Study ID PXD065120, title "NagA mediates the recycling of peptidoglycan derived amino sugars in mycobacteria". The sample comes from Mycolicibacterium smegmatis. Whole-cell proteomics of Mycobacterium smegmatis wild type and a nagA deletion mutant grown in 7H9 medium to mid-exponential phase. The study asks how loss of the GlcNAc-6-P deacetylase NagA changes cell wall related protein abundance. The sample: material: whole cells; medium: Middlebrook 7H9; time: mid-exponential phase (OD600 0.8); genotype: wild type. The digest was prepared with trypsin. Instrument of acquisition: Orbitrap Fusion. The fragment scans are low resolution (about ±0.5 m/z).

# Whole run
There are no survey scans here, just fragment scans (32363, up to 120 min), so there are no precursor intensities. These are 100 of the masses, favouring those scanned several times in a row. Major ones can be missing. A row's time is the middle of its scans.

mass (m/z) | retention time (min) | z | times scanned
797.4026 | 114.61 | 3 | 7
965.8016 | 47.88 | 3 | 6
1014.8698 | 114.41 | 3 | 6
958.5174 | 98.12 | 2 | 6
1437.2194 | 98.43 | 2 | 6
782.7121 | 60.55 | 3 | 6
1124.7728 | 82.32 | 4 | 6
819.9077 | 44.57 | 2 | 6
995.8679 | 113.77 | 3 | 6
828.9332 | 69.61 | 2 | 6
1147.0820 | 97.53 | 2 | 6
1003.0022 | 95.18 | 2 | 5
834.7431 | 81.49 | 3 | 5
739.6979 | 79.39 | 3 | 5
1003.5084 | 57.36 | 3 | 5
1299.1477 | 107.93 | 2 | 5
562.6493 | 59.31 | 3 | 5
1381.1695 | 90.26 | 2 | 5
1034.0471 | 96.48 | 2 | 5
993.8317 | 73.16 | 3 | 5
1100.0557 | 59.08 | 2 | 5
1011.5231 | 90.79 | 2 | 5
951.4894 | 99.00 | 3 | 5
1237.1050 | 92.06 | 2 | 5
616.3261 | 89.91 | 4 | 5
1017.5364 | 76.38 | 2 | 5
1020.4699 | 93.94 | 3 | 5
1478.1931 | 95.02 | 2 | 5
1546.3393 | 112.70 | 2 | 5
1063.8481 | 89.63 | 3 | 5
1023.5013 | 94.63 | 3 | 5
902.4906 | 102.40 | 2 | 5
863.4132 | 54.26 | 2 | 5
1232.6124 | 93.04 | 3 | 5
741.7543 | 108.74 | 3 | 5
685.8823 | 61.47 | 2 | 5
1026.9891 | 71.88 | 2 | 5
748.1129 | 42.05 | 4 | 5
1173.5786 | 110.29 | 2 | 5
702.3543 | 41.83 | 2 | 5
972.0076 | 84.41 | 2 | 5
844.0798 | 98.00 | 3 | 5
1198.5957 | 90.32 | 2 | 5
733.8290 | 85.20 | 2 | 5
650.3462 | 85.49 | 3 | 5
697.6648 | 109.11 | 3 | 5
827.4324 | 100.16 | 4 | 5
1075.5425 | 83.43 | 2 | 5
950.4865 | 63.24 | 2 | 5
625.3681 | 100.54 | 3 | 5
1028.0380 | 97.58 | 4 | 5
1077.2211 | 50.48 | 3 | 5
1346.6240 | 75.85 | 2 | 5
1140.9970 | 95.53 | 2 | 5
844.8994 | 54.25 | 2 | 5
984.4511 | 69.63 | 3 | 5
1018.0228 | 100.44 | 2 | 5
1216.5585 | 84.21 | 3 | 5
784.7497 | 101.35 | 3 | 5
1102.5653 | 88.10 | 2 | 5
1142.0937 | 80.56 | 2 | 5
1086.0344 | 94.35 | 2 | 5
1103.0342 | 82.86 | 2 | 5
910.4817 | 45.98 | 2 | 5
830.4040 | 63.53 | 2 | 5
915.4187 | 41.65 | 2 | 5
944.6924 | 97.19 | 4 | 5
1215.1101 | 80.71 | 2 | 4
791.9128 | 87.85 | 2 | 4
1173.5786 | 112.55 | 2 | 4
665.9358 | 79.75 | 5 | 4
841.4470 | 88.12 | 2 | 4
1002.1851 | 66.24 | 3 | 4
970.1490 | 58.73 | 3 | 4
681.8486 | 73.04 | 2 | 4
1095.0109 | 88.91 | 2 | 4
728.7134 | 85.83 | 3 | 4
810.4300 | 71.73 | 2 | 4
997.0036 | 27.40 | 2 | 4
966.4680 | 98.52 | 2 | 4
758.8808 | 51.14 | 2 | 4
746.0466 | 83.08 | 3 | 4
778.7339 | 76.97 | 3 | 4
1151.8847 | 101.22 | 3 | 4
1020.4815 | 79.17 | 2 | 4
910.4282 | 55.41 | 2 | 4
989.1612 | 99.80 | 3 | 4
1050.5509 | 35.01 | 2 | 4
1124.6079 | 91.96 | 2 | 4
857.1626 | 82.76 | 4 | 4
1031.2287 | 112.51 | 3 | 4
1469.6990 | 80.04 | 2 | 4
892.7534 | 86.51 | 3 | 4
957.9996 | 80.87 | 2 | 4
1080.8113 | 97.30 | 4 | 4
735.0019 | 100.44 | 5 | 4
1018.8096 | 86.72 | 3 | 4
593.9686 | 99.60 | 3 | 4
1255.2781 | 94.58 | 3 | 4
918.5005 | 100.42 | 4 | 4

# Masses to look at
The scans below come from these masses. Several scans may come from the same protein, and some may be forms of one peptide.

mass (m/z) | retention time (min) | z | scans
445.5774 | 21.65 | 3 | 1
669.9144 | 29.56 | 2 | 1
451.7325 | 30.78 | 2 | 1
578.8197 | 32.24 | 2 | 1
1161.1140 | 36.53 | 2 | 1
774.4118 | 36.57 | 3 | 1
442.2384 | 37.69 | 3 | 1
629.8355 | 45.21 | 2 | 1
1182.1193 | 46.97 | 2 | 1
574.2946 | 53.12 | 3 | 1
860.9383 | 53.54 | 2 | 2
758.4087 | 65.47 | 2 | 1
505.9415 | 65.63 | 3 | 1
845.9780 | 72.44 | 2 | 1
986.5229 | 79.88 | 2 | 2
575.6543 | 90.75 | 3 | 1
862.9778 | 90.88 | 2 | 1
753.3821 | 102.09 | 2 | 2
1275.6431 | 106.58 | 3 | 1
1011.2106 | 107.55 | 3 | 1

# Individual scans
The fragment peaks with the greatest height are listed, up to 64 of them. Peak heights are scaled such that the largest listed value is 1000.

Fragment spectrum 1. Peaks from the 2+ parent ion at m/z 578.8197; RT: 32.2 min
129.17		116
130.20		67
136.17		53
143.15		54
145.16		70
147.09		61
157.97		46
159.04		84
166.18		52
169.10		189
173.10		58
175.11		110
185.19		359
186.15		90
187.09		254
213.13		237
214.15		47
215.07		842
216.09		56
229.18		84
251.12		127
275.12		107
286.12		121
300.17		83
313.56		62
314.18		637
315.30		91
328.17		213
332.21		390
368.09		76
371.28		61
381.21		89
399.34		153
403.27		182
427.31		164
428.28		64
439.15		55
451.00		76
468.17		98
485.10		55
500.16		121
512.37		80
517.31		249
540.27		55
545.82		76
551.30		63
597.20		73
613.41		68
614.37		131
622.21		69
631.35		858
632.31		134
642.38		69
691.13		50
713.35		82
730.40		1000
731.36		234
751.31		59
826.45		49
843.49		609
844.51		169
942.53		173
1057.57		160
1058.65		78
Ion assignments: y1 +K 147.09, y3 +GA 275.12, y4 +G 332.21, y5 +A 403.27, y6 +N 517.31, y7 +N 631.35, y8 +V 730.40, y9 +L 843.49, y10 +V 942.53, y11 +D 1057.57, b2 +VD 215.07, b3 +V 314.18, b4 +L 427.31, y1-H2O 129.17, y7-H2O 613.41, y7-NH3 614.37, y8-NH3 713.35, y9-NH3 826.45, a2 187.09, a3 286.12, a4 399.34, b4 iso1 428.28, y7 iso1 632.31, y8 iso1 731.36, y9 iso1 844.51, y11 iso1 1058.65
Possible identities:
  VDVLVNNAGGAK (prob. 0.99)

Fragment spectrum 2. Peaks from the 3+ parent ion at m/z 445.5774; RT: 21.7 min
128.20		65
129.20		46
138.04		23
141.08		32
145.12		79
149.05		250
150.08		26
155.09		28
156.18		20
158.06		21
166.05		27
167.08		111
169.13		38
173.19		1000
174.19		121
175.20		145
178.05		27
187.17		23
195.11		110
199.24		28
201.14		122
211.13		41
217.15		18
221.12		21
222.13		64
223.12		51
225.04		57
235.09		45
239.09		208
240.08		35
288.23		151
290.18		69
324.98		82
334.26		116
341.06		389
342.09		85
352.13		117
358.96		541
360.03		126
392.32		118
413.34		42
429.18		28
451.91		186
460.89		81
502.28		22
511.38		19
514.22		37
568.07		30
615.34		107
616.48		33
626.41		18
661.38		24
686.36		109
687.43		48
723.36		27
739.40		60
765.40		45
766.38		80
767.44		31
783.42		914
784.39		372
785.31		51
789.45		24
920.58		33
Ion assignments: y1 +R 175.20, y3 +TH 413.34, y4 +T 514.22, y5 +T 615.34, y6 +A 686.36, y7 +P 783.42, y7^2 392.32, y8 +H 920.58, y8^2 460.89, y10^2 +IT 568.07, b2 +SL 201.14, b6^2 324.98, y1-NH3 158.06, y7-H2O 765.40, y7-NH3 766.38, y8-H2O^2 451.91, a2 173.19, y5 iso1 616.48, y6 iso1 687.43, y7-NH3 iso1 767.44, y7 iso1 784.39
Possible identities:
  SLITHPATTTHR (prob. 0.99)

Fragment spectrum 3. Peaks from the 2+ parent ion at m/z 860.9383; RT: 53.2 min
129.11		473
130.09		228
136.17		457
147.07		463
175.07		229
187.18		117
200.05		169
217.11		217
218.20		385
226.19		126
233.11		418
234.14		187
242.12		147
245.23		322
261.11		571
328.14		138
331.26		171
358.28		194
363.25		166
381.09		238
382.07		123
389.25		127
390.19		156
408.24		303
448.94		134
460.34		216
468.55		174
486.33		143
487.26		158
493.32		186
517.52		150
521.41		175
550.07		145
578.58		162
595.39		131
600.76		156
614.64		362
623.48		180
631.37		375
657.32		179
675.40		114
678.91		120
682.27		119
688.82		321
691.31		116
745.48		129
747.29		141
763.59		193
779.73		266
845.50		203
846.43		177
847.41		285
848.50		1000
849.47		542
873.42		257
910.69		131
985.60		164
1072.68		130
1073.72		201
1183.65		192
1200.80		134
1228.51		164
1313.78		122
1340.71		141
Ion assignments: y1 +K 147.07, y2 +A 218.20, y3 +L 331.26, y4 +E 460.34, y5 +Y 623.48, y7 +PQ 848.50, y8 +H 985.60, y9 +S 1072.68, y10^2 +Q 600.76, y11 +L 1313.78, y11^2 657.32, b2 +YP 261.11, b3 +F 408.24, b4 +L 521.41, b7 +QSH 873.42, y1-H2O 129.11, y10-NH3 1183.65, b3-H2O 390.19, a2 233.11, a7 845.50, a4 or y8^2 493.32, b5-H2O or b10^2 631.37, y7 iso1 849.47
Possible identities:
  YPFLQSHPQYELAK (prob. 0.99)

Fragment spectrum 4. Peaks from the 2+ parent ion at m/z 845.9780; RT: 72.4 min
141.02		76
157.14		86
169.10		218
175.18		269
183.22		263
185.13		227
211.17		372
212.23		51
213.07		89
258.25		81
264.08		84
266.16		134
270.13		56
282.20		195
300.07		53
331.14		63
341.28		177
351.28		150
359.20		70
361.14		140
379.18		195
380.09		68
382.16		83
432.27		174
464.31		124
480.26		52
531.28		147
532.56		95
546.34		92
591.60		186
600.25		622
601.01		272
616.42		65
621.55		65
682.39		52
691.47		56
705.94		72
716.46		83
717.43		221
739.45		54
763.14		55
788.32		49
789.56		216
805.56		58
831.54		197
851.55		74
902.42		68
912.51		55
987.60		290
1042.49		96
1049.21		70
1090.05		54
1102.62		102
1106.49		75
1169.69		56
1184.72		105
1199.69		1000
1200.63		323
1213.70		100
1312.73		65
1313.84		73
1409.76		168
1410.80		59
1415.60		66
Ion assignments: y1 +R 175.18, y3 +GV 331.14, y6 +ATI 616.42, y8 +SQ 831.54, y10 +GV 987.60, y11 +D 1102.62, y12 +P 1199.69, y12^2 600.25, y13 +L 1312.73, y14 +P 1409.76, y16^2 +PA 789.56, b2 +IP 211.17, b3 +A 282.20, b4 +P 379.18, y1-H2O 157.14, y9-H2O 912.51, y12-H2O^2 591.60, b3-H2O 264.08, b4-H2O 361.14, a2 183.22, a4 351.28, a5 464.31, b4 iso1 380.09, y12 iso1 1200.63, y14 iso1 1410.80
Possible identities:
  IPAPLPDGVSQATIGVR (prob. 0.99)

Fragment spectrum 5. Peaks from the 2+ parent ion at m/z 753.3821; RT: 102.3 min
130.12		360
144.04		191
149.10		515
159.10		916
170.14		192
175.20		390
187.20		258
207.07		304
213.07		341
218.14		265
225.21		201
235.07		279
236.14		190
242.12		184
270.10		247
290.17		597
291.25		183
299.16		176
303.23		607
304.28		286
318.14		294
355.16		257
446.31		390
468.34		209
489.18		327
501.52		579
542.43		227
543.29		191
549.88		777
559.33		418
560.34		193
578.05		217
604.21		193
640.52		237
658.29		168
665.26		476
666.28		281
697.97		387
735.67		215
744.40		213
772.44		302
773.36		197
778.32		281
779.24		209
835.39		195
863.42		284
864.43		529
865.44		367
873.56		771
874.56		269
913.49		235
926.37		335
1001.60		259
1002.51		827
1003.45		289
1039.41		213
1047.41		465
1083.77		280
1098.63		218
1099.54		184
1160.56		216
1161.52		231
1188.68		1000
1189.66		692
Ion assignments: y1 +R 175.20, y4 +GTL 446.31, y5 +L 559.33, y7 +NV 772.44, y8 +T 873.56, y9 +E 1002.51, y10 +W 1188.68, b2 +WM 318.14, y5-NH3 542.43, a2 290.17, precursor-H2O^2 744.40, y5 iso1 560.34, y8 iso1 874.56, y9 iso1 1003.45, y10 iso1 1189.66
Possible identities:
  WMWETNVLGTLR (prob. 0.99)

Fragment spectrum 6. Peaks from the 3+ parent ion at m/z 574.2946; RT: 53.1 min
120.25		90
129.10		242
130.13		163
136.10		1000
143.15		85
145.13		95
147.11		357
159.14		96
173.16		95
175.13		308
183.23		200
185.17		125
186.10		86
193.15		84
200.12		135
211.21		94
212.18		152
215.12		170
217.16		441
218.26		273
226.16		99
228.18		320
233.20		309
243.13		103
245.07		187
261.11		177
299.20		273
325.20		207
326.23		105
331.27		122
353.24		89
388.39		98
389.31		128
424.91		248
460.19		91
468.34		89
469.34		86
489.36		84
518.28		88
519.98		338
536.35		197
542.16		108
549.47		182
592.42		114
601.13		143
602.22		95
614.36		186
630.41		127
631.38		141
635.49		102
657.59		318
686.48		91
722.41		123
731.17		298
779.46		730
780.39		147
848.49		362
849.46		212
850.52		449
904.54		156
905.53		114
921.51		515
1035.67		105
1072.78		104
The same neutral mass as scan 3, at another charge and at about the same time. The peaks in common include scan 3's b2, y1, y3, y4, y7, y10^2 and y11^2.
Ion assignments: y1 +K 147.11, y3 +LA 331.27, y4 +E 460.19, y7 +PQY 848.49, y7^2 424.91, y10^2 +QSH 601.13, y11^2 +L 657.59, y12^2 +F 731.17, y13^2 +P 779.46, y13^3 519.98, b2 +YP 261.11, y1-H2O 129.10, y2-H2O 200.12, b2-H2O 243.13, a2 233.20, b10^2 or b5-H2O 631.38, Imm-F 120.25, Imm-Y 136.10, y7 iso1 849.46
Possible identities:
  YPFLQSHPQYELAK (prob. 0.99)

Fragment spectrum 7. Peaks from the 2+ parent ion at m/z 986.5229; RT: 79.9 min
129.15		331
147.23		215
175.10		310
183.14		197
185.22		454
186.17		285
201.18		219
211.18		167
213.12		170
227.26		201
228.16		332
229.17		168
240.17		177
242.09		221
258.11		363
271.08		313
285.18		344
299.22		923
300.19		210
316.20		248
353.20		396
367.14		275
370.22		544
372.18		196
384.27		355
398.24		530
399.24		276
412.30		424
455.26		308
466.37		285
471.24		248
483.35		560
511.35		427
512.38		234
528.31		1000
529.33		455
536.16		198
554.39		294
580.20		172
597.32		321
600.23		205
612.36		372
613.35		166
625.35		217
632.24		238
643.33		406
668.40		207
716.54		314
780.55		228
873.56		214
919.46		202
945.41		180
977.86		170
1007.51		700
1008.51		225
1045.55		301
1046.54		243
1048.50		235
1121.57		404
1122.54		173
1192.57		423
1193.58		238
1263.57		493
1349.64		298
Ion assignments: y1 +K 147.23, y4 +PVQ 471.24, y5 +G 528.31, y6 +D 643.33, y8 +YI 919.46, y9 +E 1048.50, b2 +VL 213.12, b5 +GGA 398.24, b6 +I 511.35, y1-H2O 129.15, y6-H2O 625.35, a2 185.22, a3 242.09, a4 299.22, a6 483.35, precursor-H2O^2 977.86, y5 iso1 529.33
Possible identities:
  VLGGAILGDQEYIDGPVQK (prob. 0.99)

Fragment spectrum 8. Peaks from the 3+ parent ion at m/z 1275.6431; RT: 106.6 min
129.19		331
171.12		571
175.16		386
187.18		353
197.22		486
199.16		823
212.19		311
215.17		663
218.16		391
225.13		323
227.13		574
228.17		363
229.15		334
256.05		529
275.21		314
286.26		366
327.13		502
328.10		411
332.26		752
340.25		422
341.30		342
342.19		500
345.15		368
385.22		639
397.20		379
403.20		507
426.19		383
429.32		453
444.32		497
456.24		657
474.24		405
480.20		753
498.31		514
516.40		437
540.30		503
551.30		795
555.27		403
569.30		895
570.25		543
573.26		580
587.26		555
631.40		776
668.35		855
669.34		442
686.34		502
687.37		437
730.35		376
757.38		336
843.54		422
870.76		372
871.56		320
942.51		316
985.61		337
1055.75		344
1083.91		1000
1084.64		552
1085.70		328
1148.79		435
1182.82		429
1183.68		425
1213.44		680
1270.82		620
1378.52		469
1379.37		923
Compared with scan 1, this peptide measures about 2668.28 Da heavier. Shared peaks include scan 1's y3, y4, y5, y7, y8, y9 and y10.
Ion assignments: y2 +AK 218.16, y3 +G 275.21, y4 +G 332.26, y5 +A 403.20, y7 +NN 631.40, y8 +V 730.35, y9 +L 843.54, y10 +V 942.51, y27^2 1378.52, b5 516.40, b6 +A 587.26, b7 +V 686.34, y5-H2O 385.22, a2 215.17
Possible identities:
  EIDGTAVVADVTDDESVNALAAQLDRVDVLVNNAGGAK (prob. 0.90)

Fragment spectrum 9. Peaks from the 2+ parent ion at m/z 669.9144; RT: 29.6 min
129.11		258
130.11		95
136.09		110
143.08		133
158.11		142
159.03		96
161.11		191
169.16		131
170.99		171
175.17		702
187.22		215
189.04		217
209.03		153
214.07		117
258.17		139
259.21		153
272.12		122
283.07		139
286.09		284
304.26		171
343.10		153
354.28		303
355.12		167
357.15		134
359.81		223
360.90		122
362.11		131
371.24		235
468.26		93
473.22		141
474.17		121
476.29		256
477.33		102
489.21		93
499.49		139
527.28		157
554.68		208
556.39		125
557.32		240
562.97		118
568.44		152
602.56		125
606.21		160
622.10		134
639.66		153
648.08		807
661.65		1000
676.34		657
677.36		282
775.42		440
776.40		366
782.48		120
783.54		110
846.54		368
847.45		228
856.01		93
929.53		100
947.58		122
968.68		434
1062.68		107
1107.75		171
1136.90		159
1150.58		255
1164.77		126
Ion assignments: y1 +R 175.17, y4 +KPV 499.49, y5 +G 556.39, y7 +LL 782.48, y9 +GE 968.68, y10^2 +R 562.97, b5 557.32, b11 1164.77, y1-NH3 158.11, a2 187.22, b3-NH3 or y3-NH3 354.28, y3 or b3 371.24
Possible identities:
  TLRGELLGKPVR (prob. 0.99)

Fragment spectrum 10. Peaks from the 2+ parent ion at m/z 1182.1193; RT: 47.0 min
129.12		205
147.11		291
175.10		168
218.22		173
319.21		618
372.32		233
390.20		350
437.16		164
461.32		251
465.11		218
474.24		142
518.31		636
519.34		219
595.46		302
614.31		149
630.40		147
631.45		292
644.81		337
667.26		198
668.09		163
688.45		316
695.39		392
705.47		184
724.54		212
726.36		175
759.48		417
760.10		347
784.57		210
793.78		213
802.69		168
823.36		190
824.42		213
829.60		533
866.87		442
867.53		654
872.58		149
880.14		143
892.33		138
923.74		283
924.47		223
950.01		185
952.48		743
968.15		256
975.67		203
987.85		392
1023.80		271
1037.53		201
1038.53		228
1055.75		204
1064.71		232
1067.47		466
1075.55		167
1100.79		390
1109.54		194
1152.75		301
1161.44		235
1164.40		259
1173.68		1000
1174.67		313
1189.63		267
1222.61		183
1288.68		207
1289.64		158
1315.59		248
Ion assignments: y1 +K 147.11, y2 +A 218.22, y3 +T 319.21, y4 +A 390.20, y5 +A 461.32, y6 +G 518.31, y7 +I 631.45, y8 +G 688.45, y9 +A 759.48, y13 1075.55, y14 +V 1174.67, y21^2 950.01, y23^2 +PH 1067.47, b4 465.11, b6 +SD 667.26, b7 +R 823.36, b11 1189.63, b12 +V 1288.68, b12^2 644.81, b13^2 +T 695.39, b18^2 866.87, b19^2 +I 923.74, y1-H2O 129.12, y4-H2O 372.32, y7-NH3 614.31, a4 437.16, y6 iso1 519.34, b12 iso1 1289.64
Possible identities:
  (ac)-STPHSDRPVAVVTGASAGIGAATAK (prob. 0.99)

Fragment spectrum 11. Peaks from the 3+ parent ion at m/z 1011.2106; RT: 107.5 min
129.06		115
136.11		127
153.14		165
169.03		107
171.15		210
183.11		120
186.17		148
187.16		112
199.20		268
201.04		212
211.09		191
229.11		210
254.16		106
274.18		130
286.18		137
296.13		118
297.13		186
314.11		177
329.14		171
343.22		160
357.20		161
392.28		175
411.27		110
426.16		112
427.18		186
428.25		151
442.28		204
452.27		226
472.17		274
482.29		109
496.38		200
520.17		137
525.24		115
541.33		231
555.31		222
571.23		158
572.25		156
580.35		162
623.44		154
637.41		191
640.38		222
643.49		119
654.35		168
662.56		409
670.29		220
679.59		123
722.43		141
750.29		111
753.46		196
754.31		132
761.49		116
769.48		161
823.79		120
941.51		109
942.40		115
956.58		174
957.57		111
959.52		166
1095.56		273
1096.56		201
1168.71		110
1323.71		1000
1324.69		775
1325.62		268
Ion assignments: y3^2 +GTK 153.14, y4 +S 392.28, y5 +Y 555.31, y6 +V 654.35, y7 +V 753.46, y11 1095.56, y13 +PM 1323.71, y13^2 662.56, b2 +VV 199.20, b5 +LDN 541.33, b6 +V 640.38, b9 +FAT 959.52, b7-H2O 769.48, b9-H2O 941.51, a2 171.15, Imm-Y 136.11, y11 iso1 1096.56, y13 iso1 1324.69
Possible identities:
  VVLDNVFATPLLQQGIPMGADVVVYSGTK (prob. 0.90)

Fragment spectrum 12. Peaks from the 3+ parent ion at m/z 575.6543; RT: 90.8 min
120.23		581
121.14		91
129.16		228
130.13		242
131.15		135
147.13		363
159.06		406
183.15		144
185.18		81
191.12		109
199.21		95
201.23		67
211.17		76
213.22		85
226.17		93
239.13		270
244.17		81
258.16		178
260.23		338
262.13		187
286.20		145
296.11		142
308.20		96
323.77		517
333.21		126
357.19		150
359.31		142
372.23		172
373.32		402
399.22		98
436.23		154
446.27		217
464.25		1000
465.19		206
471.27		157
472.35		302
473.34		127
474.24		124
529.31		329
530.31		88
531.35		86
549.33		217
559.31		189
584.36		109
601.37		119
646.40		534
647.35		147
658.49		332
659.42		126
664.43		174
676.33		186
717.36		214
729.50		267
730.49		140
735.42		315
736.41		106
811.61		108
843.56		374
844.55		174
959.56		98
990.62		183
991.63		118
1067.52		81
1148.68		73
Ion assignments: y1 +K 147.13, y2 +L 260.23, y3 +L 373.32, y4 +V 472.35, y5 +W 658.49, y6 +A 729.50, y7 +N 843.56, y8 +F 990.62, y10 +SA 1148.68, b2 +HT 239.13, b3 +G 296.11, b5 +PA 464.25, b7 +IS 664.43, b8 +A 735.42, b11 +FNA 1067.52, y1-H2O 129.16, y1-NH3 130.13, b5-H2O 446.27, b6-H2O 559.31, b7-H2O 646.40, b8-H2O 717.36, b8-H2O^2 359.31, a2 211.17, a5 436.23, a6 549.33, Imm-W 159.06, b5 iso1 465.19, y4 iso1 473.34, b7-H2O iso1 647.35, y5 iso1 659.42, y6 iso1 730.49, b8 iso1 736.41, y7 iso1 844.55, y8 iso1 991.63
Possible identities:
  HTGPAISAFNAWVLLK (prob. 0.99)

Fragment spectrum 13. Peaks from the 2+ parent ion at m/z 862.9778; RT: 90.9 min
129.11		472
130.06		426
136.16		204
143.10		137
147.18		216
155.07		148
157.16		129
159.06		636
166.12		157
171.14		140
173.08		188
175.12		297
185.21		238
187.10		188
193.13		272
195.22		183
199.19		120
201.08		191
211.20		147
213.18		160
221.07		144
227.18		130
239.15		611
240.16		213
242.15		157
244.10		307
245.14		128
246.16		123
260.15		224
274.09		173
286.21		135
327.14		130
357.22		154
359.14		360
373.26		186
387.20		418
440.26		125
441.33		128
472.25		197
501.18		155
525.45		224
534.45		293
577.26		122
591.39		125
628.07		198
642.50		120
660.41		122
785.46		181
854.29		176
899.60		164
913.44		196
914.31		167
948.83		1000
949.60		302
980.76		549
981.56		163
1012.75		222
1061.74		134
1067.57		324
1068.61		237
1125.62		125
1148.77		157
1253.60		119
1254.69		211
Same neutral mass as scan 12, at another charge and at about the same time. Shared peaks include scan 12's b2, b11, y1, y2, y3, y4 and y10.
Ion assignments: y1 +K 147.18, y2 +L 260.15, y3 +L 373.26, y4 +V 472.25, y9 1061.74, y10 +S 1148.77, b2 +HT 239.15, b6 577.26, b11 1067.57, b11^2 534.45, b12 +W 1253.60, y1-H2O 129.11, y2-H2O 242.15, b2-H2O 221.07, a2 211.20, precursor-H2O^2 854.29, Imm-W 159.06, b11 iso1 1068.61
Possible identities:
  HTGPAISAFNAWVLLK (prob. 0.99)

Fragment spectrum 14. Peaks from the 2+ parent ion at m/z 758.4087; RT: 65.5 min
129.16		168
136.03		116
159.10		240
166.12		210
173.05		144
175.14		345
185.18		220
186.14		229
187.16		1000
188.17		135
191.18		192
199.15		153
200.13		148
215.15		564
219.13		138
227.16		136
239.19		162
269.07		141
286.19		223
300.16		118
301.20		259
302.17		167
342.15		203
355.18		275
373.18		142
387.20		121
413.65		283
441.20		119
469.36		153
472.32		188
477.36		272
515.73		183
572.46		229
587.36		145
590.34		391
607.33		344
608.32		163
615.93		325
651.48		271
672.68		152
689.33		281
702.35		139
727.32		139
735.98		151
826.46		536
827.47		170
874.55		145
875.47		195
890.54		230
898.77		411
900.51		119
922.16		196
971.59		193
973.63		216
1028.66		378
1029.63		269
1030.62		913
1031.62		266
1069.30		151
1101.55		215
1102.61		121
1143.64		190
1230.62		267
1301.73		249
Ion assignments: y1 +R 175.14, y4 +C(cam)AA 477.36, y5 +I 590.34, y6 +V 689.33, y7 +H 826.46, y8 +F 973.63, y9 +G 1030.62, y10 +L 1143.64, y11 +S 1230.62, y11^2 615.93, y12 +A 1301.73, y12^2 651.48, b2 +TL 215.15, b3 +A 286.19, b4 +S 373.18, y3-NH3 300.16, b4-H2O 355.18, a2 187.16, y9 iso1 1031.62
Possible identities:
  TLASLGFHVIC(cam)AAR (prob. 0.99)

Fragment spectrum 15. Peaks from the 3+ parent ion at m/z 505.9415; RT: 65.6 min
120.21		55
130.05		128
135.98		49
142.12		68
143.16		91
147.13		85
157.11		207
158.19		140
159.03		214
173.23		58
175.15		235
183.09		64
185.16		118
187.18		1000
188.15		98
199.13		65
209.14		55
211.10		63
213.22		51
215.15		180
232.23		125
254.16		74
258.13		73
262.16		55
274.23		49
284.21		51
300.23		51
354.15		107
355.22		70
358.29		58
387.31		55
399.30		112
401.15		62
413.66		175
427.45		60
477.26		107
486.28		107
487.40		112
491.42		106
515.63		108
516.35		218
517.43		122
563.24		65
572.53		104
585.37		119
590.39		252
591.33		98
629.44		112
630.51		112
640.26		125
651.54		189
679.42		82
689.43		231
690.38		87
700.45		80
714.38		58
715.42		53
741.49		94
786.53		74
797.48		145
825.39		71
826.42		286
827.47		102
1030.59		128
Same neutral mass as scan 14, at another charge and at about the same time. Recurring here: scan 14's b2, y1, y4, y5, y6, y7, y9 and y12^2.
Ion assignments: y1 +R 175.15, y4 +C(cam)AA 477.26, y5 +I 590.39, y6 +V 689.43, y7 +H 826.42, y7^2 413.66, y8^2 +F 487.40, y9 +G 1030.59, y10^2 +L 572.53, y12^2 +AS 651.54, b2 +TL 215.15, b5 +ASL 486.28, y1-H2O 157.11, y3-NH3 300.23, a2 187.18, a3 258.13, Imm-F 120.21, y5 iso1 591.33
Possible identities:
  TLASLGFHVIC(cam)AAR (prob. 0.99)

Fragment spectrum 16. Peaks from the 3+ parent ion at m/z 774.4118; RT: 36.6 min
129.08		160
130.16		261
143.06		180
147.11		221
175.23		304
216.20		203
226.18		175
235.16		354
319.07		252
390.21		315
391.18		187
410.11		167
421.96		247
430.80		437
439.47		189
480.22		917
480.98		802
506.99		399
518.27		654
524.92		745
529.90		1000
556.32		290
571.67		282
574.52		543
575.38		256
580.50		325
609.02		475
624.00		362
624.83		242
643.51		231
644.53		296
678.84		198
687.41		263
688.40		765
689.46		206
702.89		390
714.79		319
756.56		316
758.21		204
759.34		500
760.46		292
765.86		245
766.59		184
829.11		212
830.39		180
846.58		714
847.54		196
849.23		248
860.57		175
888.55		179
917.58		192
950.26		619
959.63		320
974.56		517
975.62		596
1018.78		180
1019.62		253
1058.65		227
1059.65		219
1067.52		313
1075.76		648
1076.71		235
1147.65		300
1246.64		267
Against scan 10, the neutral mass is about 42.01 Da lighter. The peaks in common include scan 10's y1, y3, y4, y6, y8, y9, y21^2 and y23^2. Moved by the same mass, divided by the ion's charge: that scan's b11 to 1147.65, b12 to 1246.64, b12^2 to 624.00.
Ion assignments: y1 +K 147.11, y3 +TA 319.07, y4 +A 390.21, y6 +GA 518.27, y8 +GI 688.40, y9 +A 759.34, y11 +AS 917.58, y12 +G 974.56, y19^2 849.23, y21^2 +SD 950.26, y22^2 +H 1018.78, y23^2 +P 1067.52, b10^2 524.92, b11 +V 1147.65, b11^2 574.52, b12 +V 1246.64, b12^2 624.00, b14^2 +TG 702.89, y1-H2O 129.08, y1-NH3 130.16, y8 iso1 689.46, y9 iso1 760.46
Possible identities:
  STPHSDRPVAVVTGASAGIGAATAK (prob. 0.99)

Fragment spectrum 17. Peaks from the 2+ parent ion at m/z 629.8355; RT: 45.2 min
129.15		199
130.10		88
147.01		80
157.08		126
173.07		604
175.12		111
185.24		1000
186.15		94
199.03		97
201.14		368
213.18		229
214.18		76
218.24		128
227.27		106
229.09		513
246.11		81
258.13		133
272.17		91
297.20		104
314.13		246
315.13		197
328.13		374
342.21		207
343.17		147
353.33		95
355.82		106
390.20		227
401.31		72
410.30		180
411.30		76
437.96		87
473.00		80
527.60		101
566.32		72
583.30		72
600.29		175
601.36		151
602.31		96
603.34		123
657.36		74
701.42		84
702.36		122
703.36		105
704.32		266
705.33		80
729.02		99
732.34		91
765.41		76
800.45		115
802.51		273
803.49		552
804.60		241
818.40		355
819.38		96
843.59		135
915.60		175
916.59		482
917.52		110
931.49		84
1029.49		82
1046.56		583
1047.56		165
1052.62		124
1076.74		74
Ion assignments: y1 +K 147.01, y2 +A 218.24, y4 +GD 390.20, y8 818.40, y9 +I 931.49, y10 +D 1046.56, b2 +VI 213.18, b3 +D 328.13, y1-H2O 129.15, y2-NH3 201.14, y6-NH3 600.29, y10-NH3 1029.49, a2 185.24, y8 iso1 819.38, y10 iso1 1047.56
Possible identities:
  VIDISNNLGDAK (prob. 0.99)

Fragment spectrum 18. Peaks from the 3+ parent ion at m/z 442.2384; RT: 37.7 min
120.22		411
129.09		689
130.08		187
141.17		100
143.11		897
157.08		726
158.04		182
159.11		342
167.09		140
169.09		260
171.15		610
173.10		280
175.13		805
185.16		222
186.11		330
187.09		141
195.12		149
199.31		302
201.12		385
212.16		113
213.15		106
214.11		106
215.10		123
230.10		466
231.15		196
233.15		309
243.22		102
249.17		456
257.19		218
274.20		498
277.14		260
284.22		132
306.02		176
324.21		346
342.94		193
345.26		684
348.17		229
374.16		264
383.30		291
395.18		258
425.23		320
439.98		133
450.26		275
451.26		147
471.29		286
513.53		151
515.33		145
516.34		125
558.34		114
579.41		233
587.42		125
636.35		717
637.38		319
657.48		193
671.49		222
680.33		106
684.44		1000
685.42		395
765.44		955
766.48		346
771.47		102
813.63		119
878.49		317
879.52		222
Ion assignments: y1 +R 175.13, y2 +V 274.20, y3 +A 345.26, y3^2 173.10, y5 +HP 579.41, y6 +G 636.35, y7 +E 765.44, y7^2 383.30, y8 +L 878.49, y8^2 439.98, y9^2 +F 513.53, b2 +VA 171.15, y1-H2O 157.08, y2-NH3 257.19, a2 143.11, b7^2 or y7-H2O^2 374.16, Imm-F 120.22, y6 iso1 637.38, y7 iso1 766.48, y8 iso1 879.52
Possible identities:
  VAEFLEGHPAVR (prob. 0.99)

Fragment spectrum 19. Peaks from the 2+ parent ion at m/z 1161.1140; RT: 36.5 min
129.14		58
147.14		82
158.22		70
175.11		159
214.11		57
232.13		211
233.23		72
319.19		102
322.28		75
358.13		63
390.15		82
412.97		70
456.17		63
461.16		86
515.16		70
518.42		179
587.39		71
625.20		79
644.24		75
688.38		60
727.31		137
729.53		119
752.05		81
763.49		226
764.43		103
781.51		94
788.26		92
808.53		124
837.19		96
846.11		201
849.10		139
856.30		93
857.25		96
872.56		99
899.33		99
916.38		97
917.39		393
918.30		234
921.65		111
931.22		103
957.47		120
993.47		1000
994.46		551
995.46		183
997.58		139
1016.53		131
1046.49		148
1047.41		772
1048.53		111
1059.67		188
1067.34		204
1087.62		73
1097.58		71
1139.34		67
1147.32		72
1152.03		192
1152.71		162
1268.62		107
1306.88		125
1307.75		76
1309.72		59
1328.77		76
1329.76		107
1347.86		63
Same neutral mass as scan 16, at another charge and at about the same time. The peaks in common include that scan's y1, y3, y4, y6, y8, y11, y19^2 and y23^2.
Ion assignments: y1 +K 147.14, y3 +TA 319.19, y4 +A 390.15, y5 +A 461.16, y6 +G 518.42, y8 +GI 688.38, y11 +ASA 917.39, y19^2 849.10, y23^2 1067.34, b6 625.20, b7 +R 781.51, b11 1147.32, b13 +VT 1347.86, y1-H2O 129.14, y11-H2O 899.33, b18^2 or y10 846.11, y12-NH3 or b21-H2O^2 957.47, precursor-H2O^2 1152.03, y11 iso1 918.30
Possible identities:
  STPHSDRPVAVVTGASAGIGAATAK (prob. 0.99)

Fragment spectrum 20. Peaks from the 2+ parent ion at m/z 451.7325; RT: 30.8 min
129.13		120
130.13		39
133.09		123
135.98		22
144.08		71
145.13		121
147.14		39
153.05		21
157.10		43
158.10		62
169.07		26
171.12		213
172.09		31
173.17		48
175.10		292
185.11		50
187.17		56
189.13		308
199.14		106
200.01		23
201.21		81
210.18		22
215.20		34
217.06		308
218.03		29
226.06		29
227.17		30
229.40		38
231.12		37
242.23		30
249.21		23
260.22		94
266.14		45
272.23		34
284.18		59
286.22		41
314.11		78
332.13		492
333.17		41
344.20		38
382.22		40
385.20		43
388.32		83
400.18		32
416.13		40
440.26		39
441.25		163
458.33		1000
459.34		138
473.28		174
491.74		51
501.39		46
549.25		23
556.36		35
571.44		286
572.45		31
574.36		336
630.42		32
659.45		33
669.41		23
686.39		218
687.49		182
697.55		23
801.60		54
Ion assignments: y1 +R 175.10, y4 +PSV 458.33, y5 +I 571.44, y5^2 286.22, y6 +D 686.39, b2 +TD 217.06, b3 +D 332.13, y1-H2O 157.10, y1-NH3 158.10, y4-H2O 440.26, y4-NH3 441.25, y6-NH3 669.41, b2-H2O 199.14, b3-H2O 314.11, a2 189.13, y4 iso1 459.34, y5 iso1 572.45
Possible identities:
  TDDIPSVR (prob. 0.99)

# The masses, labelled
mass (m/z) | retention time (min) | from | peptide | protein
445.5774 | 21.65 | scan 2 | SLITHPATTTHR | metZ
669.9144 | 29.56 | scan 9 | TLRGELLGKPVR | Short-chain dehydrogenase/reductase SDR (I7FEW0)
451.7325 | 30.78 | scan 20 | TDDIPSVR | metZ
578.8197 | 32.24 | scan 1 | VDVLVNNAGGAK | Short-chain dehydrogenase/reductase SDR (I7FEW0)
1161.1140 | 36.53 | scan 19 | STPHSDRPVAVVTGASAGIGAATAK | Short-chain dehydrogenase/reductase SDR (I7FEW0)
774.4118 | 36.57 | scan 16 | STPHSDRPVAVVTGASAGIGAATAK | Short-chain dehydrogenase/reductase SDR (I7FEW0)
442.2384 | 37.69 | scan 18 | VAEFLEGHPAVR | metZ
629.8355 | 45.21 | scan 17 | VIDISNNLGDAK | metZ
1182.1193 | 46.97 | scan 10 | (ac)-STPHSDRPVAVVTGASAGIGAATAK | Short-chain dehydrogenase/reductase SDR (I7FEW0)
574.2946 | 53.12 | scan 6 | YPFLQSHPQYELAK | metZ
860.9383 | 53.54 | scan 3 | YPFLQSHPQYELAK | metZ
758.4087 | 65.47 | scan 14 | TLASLGFHVIC(cam)AAR | Short-chain dehydrogenase/reductase SDR (I7FEW0)
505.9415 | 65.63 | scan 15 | TLASLGFHVIC(cam)AAR | Short-chain dehydrogenase/reductase SDR (I7FEW0)
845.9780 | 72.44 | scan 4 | IPAPLPDGVSQATIGVR | metZ
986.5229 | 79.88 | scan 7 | VLGGAILGDQEYIDGPVQK | metZ
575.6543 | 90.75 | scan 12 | HTGPAISAFNAWVLLK | metZ
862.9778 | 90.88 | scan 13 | HTGPAISAFNAWVLLK | metZ
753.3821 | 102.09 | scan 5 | WMWETNVLGTLR | Short-chain dehydrogenase/reductase SDR (I7FEW0)
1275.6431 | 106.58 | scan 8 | EIDGTAVVADVTDDESVNALAAQLDRVDVLVNNAGGAK | Short-chain dehydrogenase/reductase SDR (I7FEW0)
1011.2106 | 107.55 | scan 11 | VVLDNVFATPLLQQGIPMGADVVVYSGTK | metZ

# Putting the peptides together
- Scans 1, 5, 8, 9, 10, 14, 15, 16 and 19: 6 peptides of Short-chain dehydrogenase/reductase SDR (MSMEI_0908, I7FEW0). These scans cover residues 2-40, 51-88, 103-114 and 162-173 of its 249 residues.
- Scans 2, 3, 4, 6, 7, 11, 12, 13, 17, 18 and 20: 9 peptides of O-succinylhomoserine sulfhydrylase (metZ, I7FEA6). These scans cover residues 2-26, 192-220, 228-246, 250-265, 284-295, 299-312 and 344-367 of its 405 residues.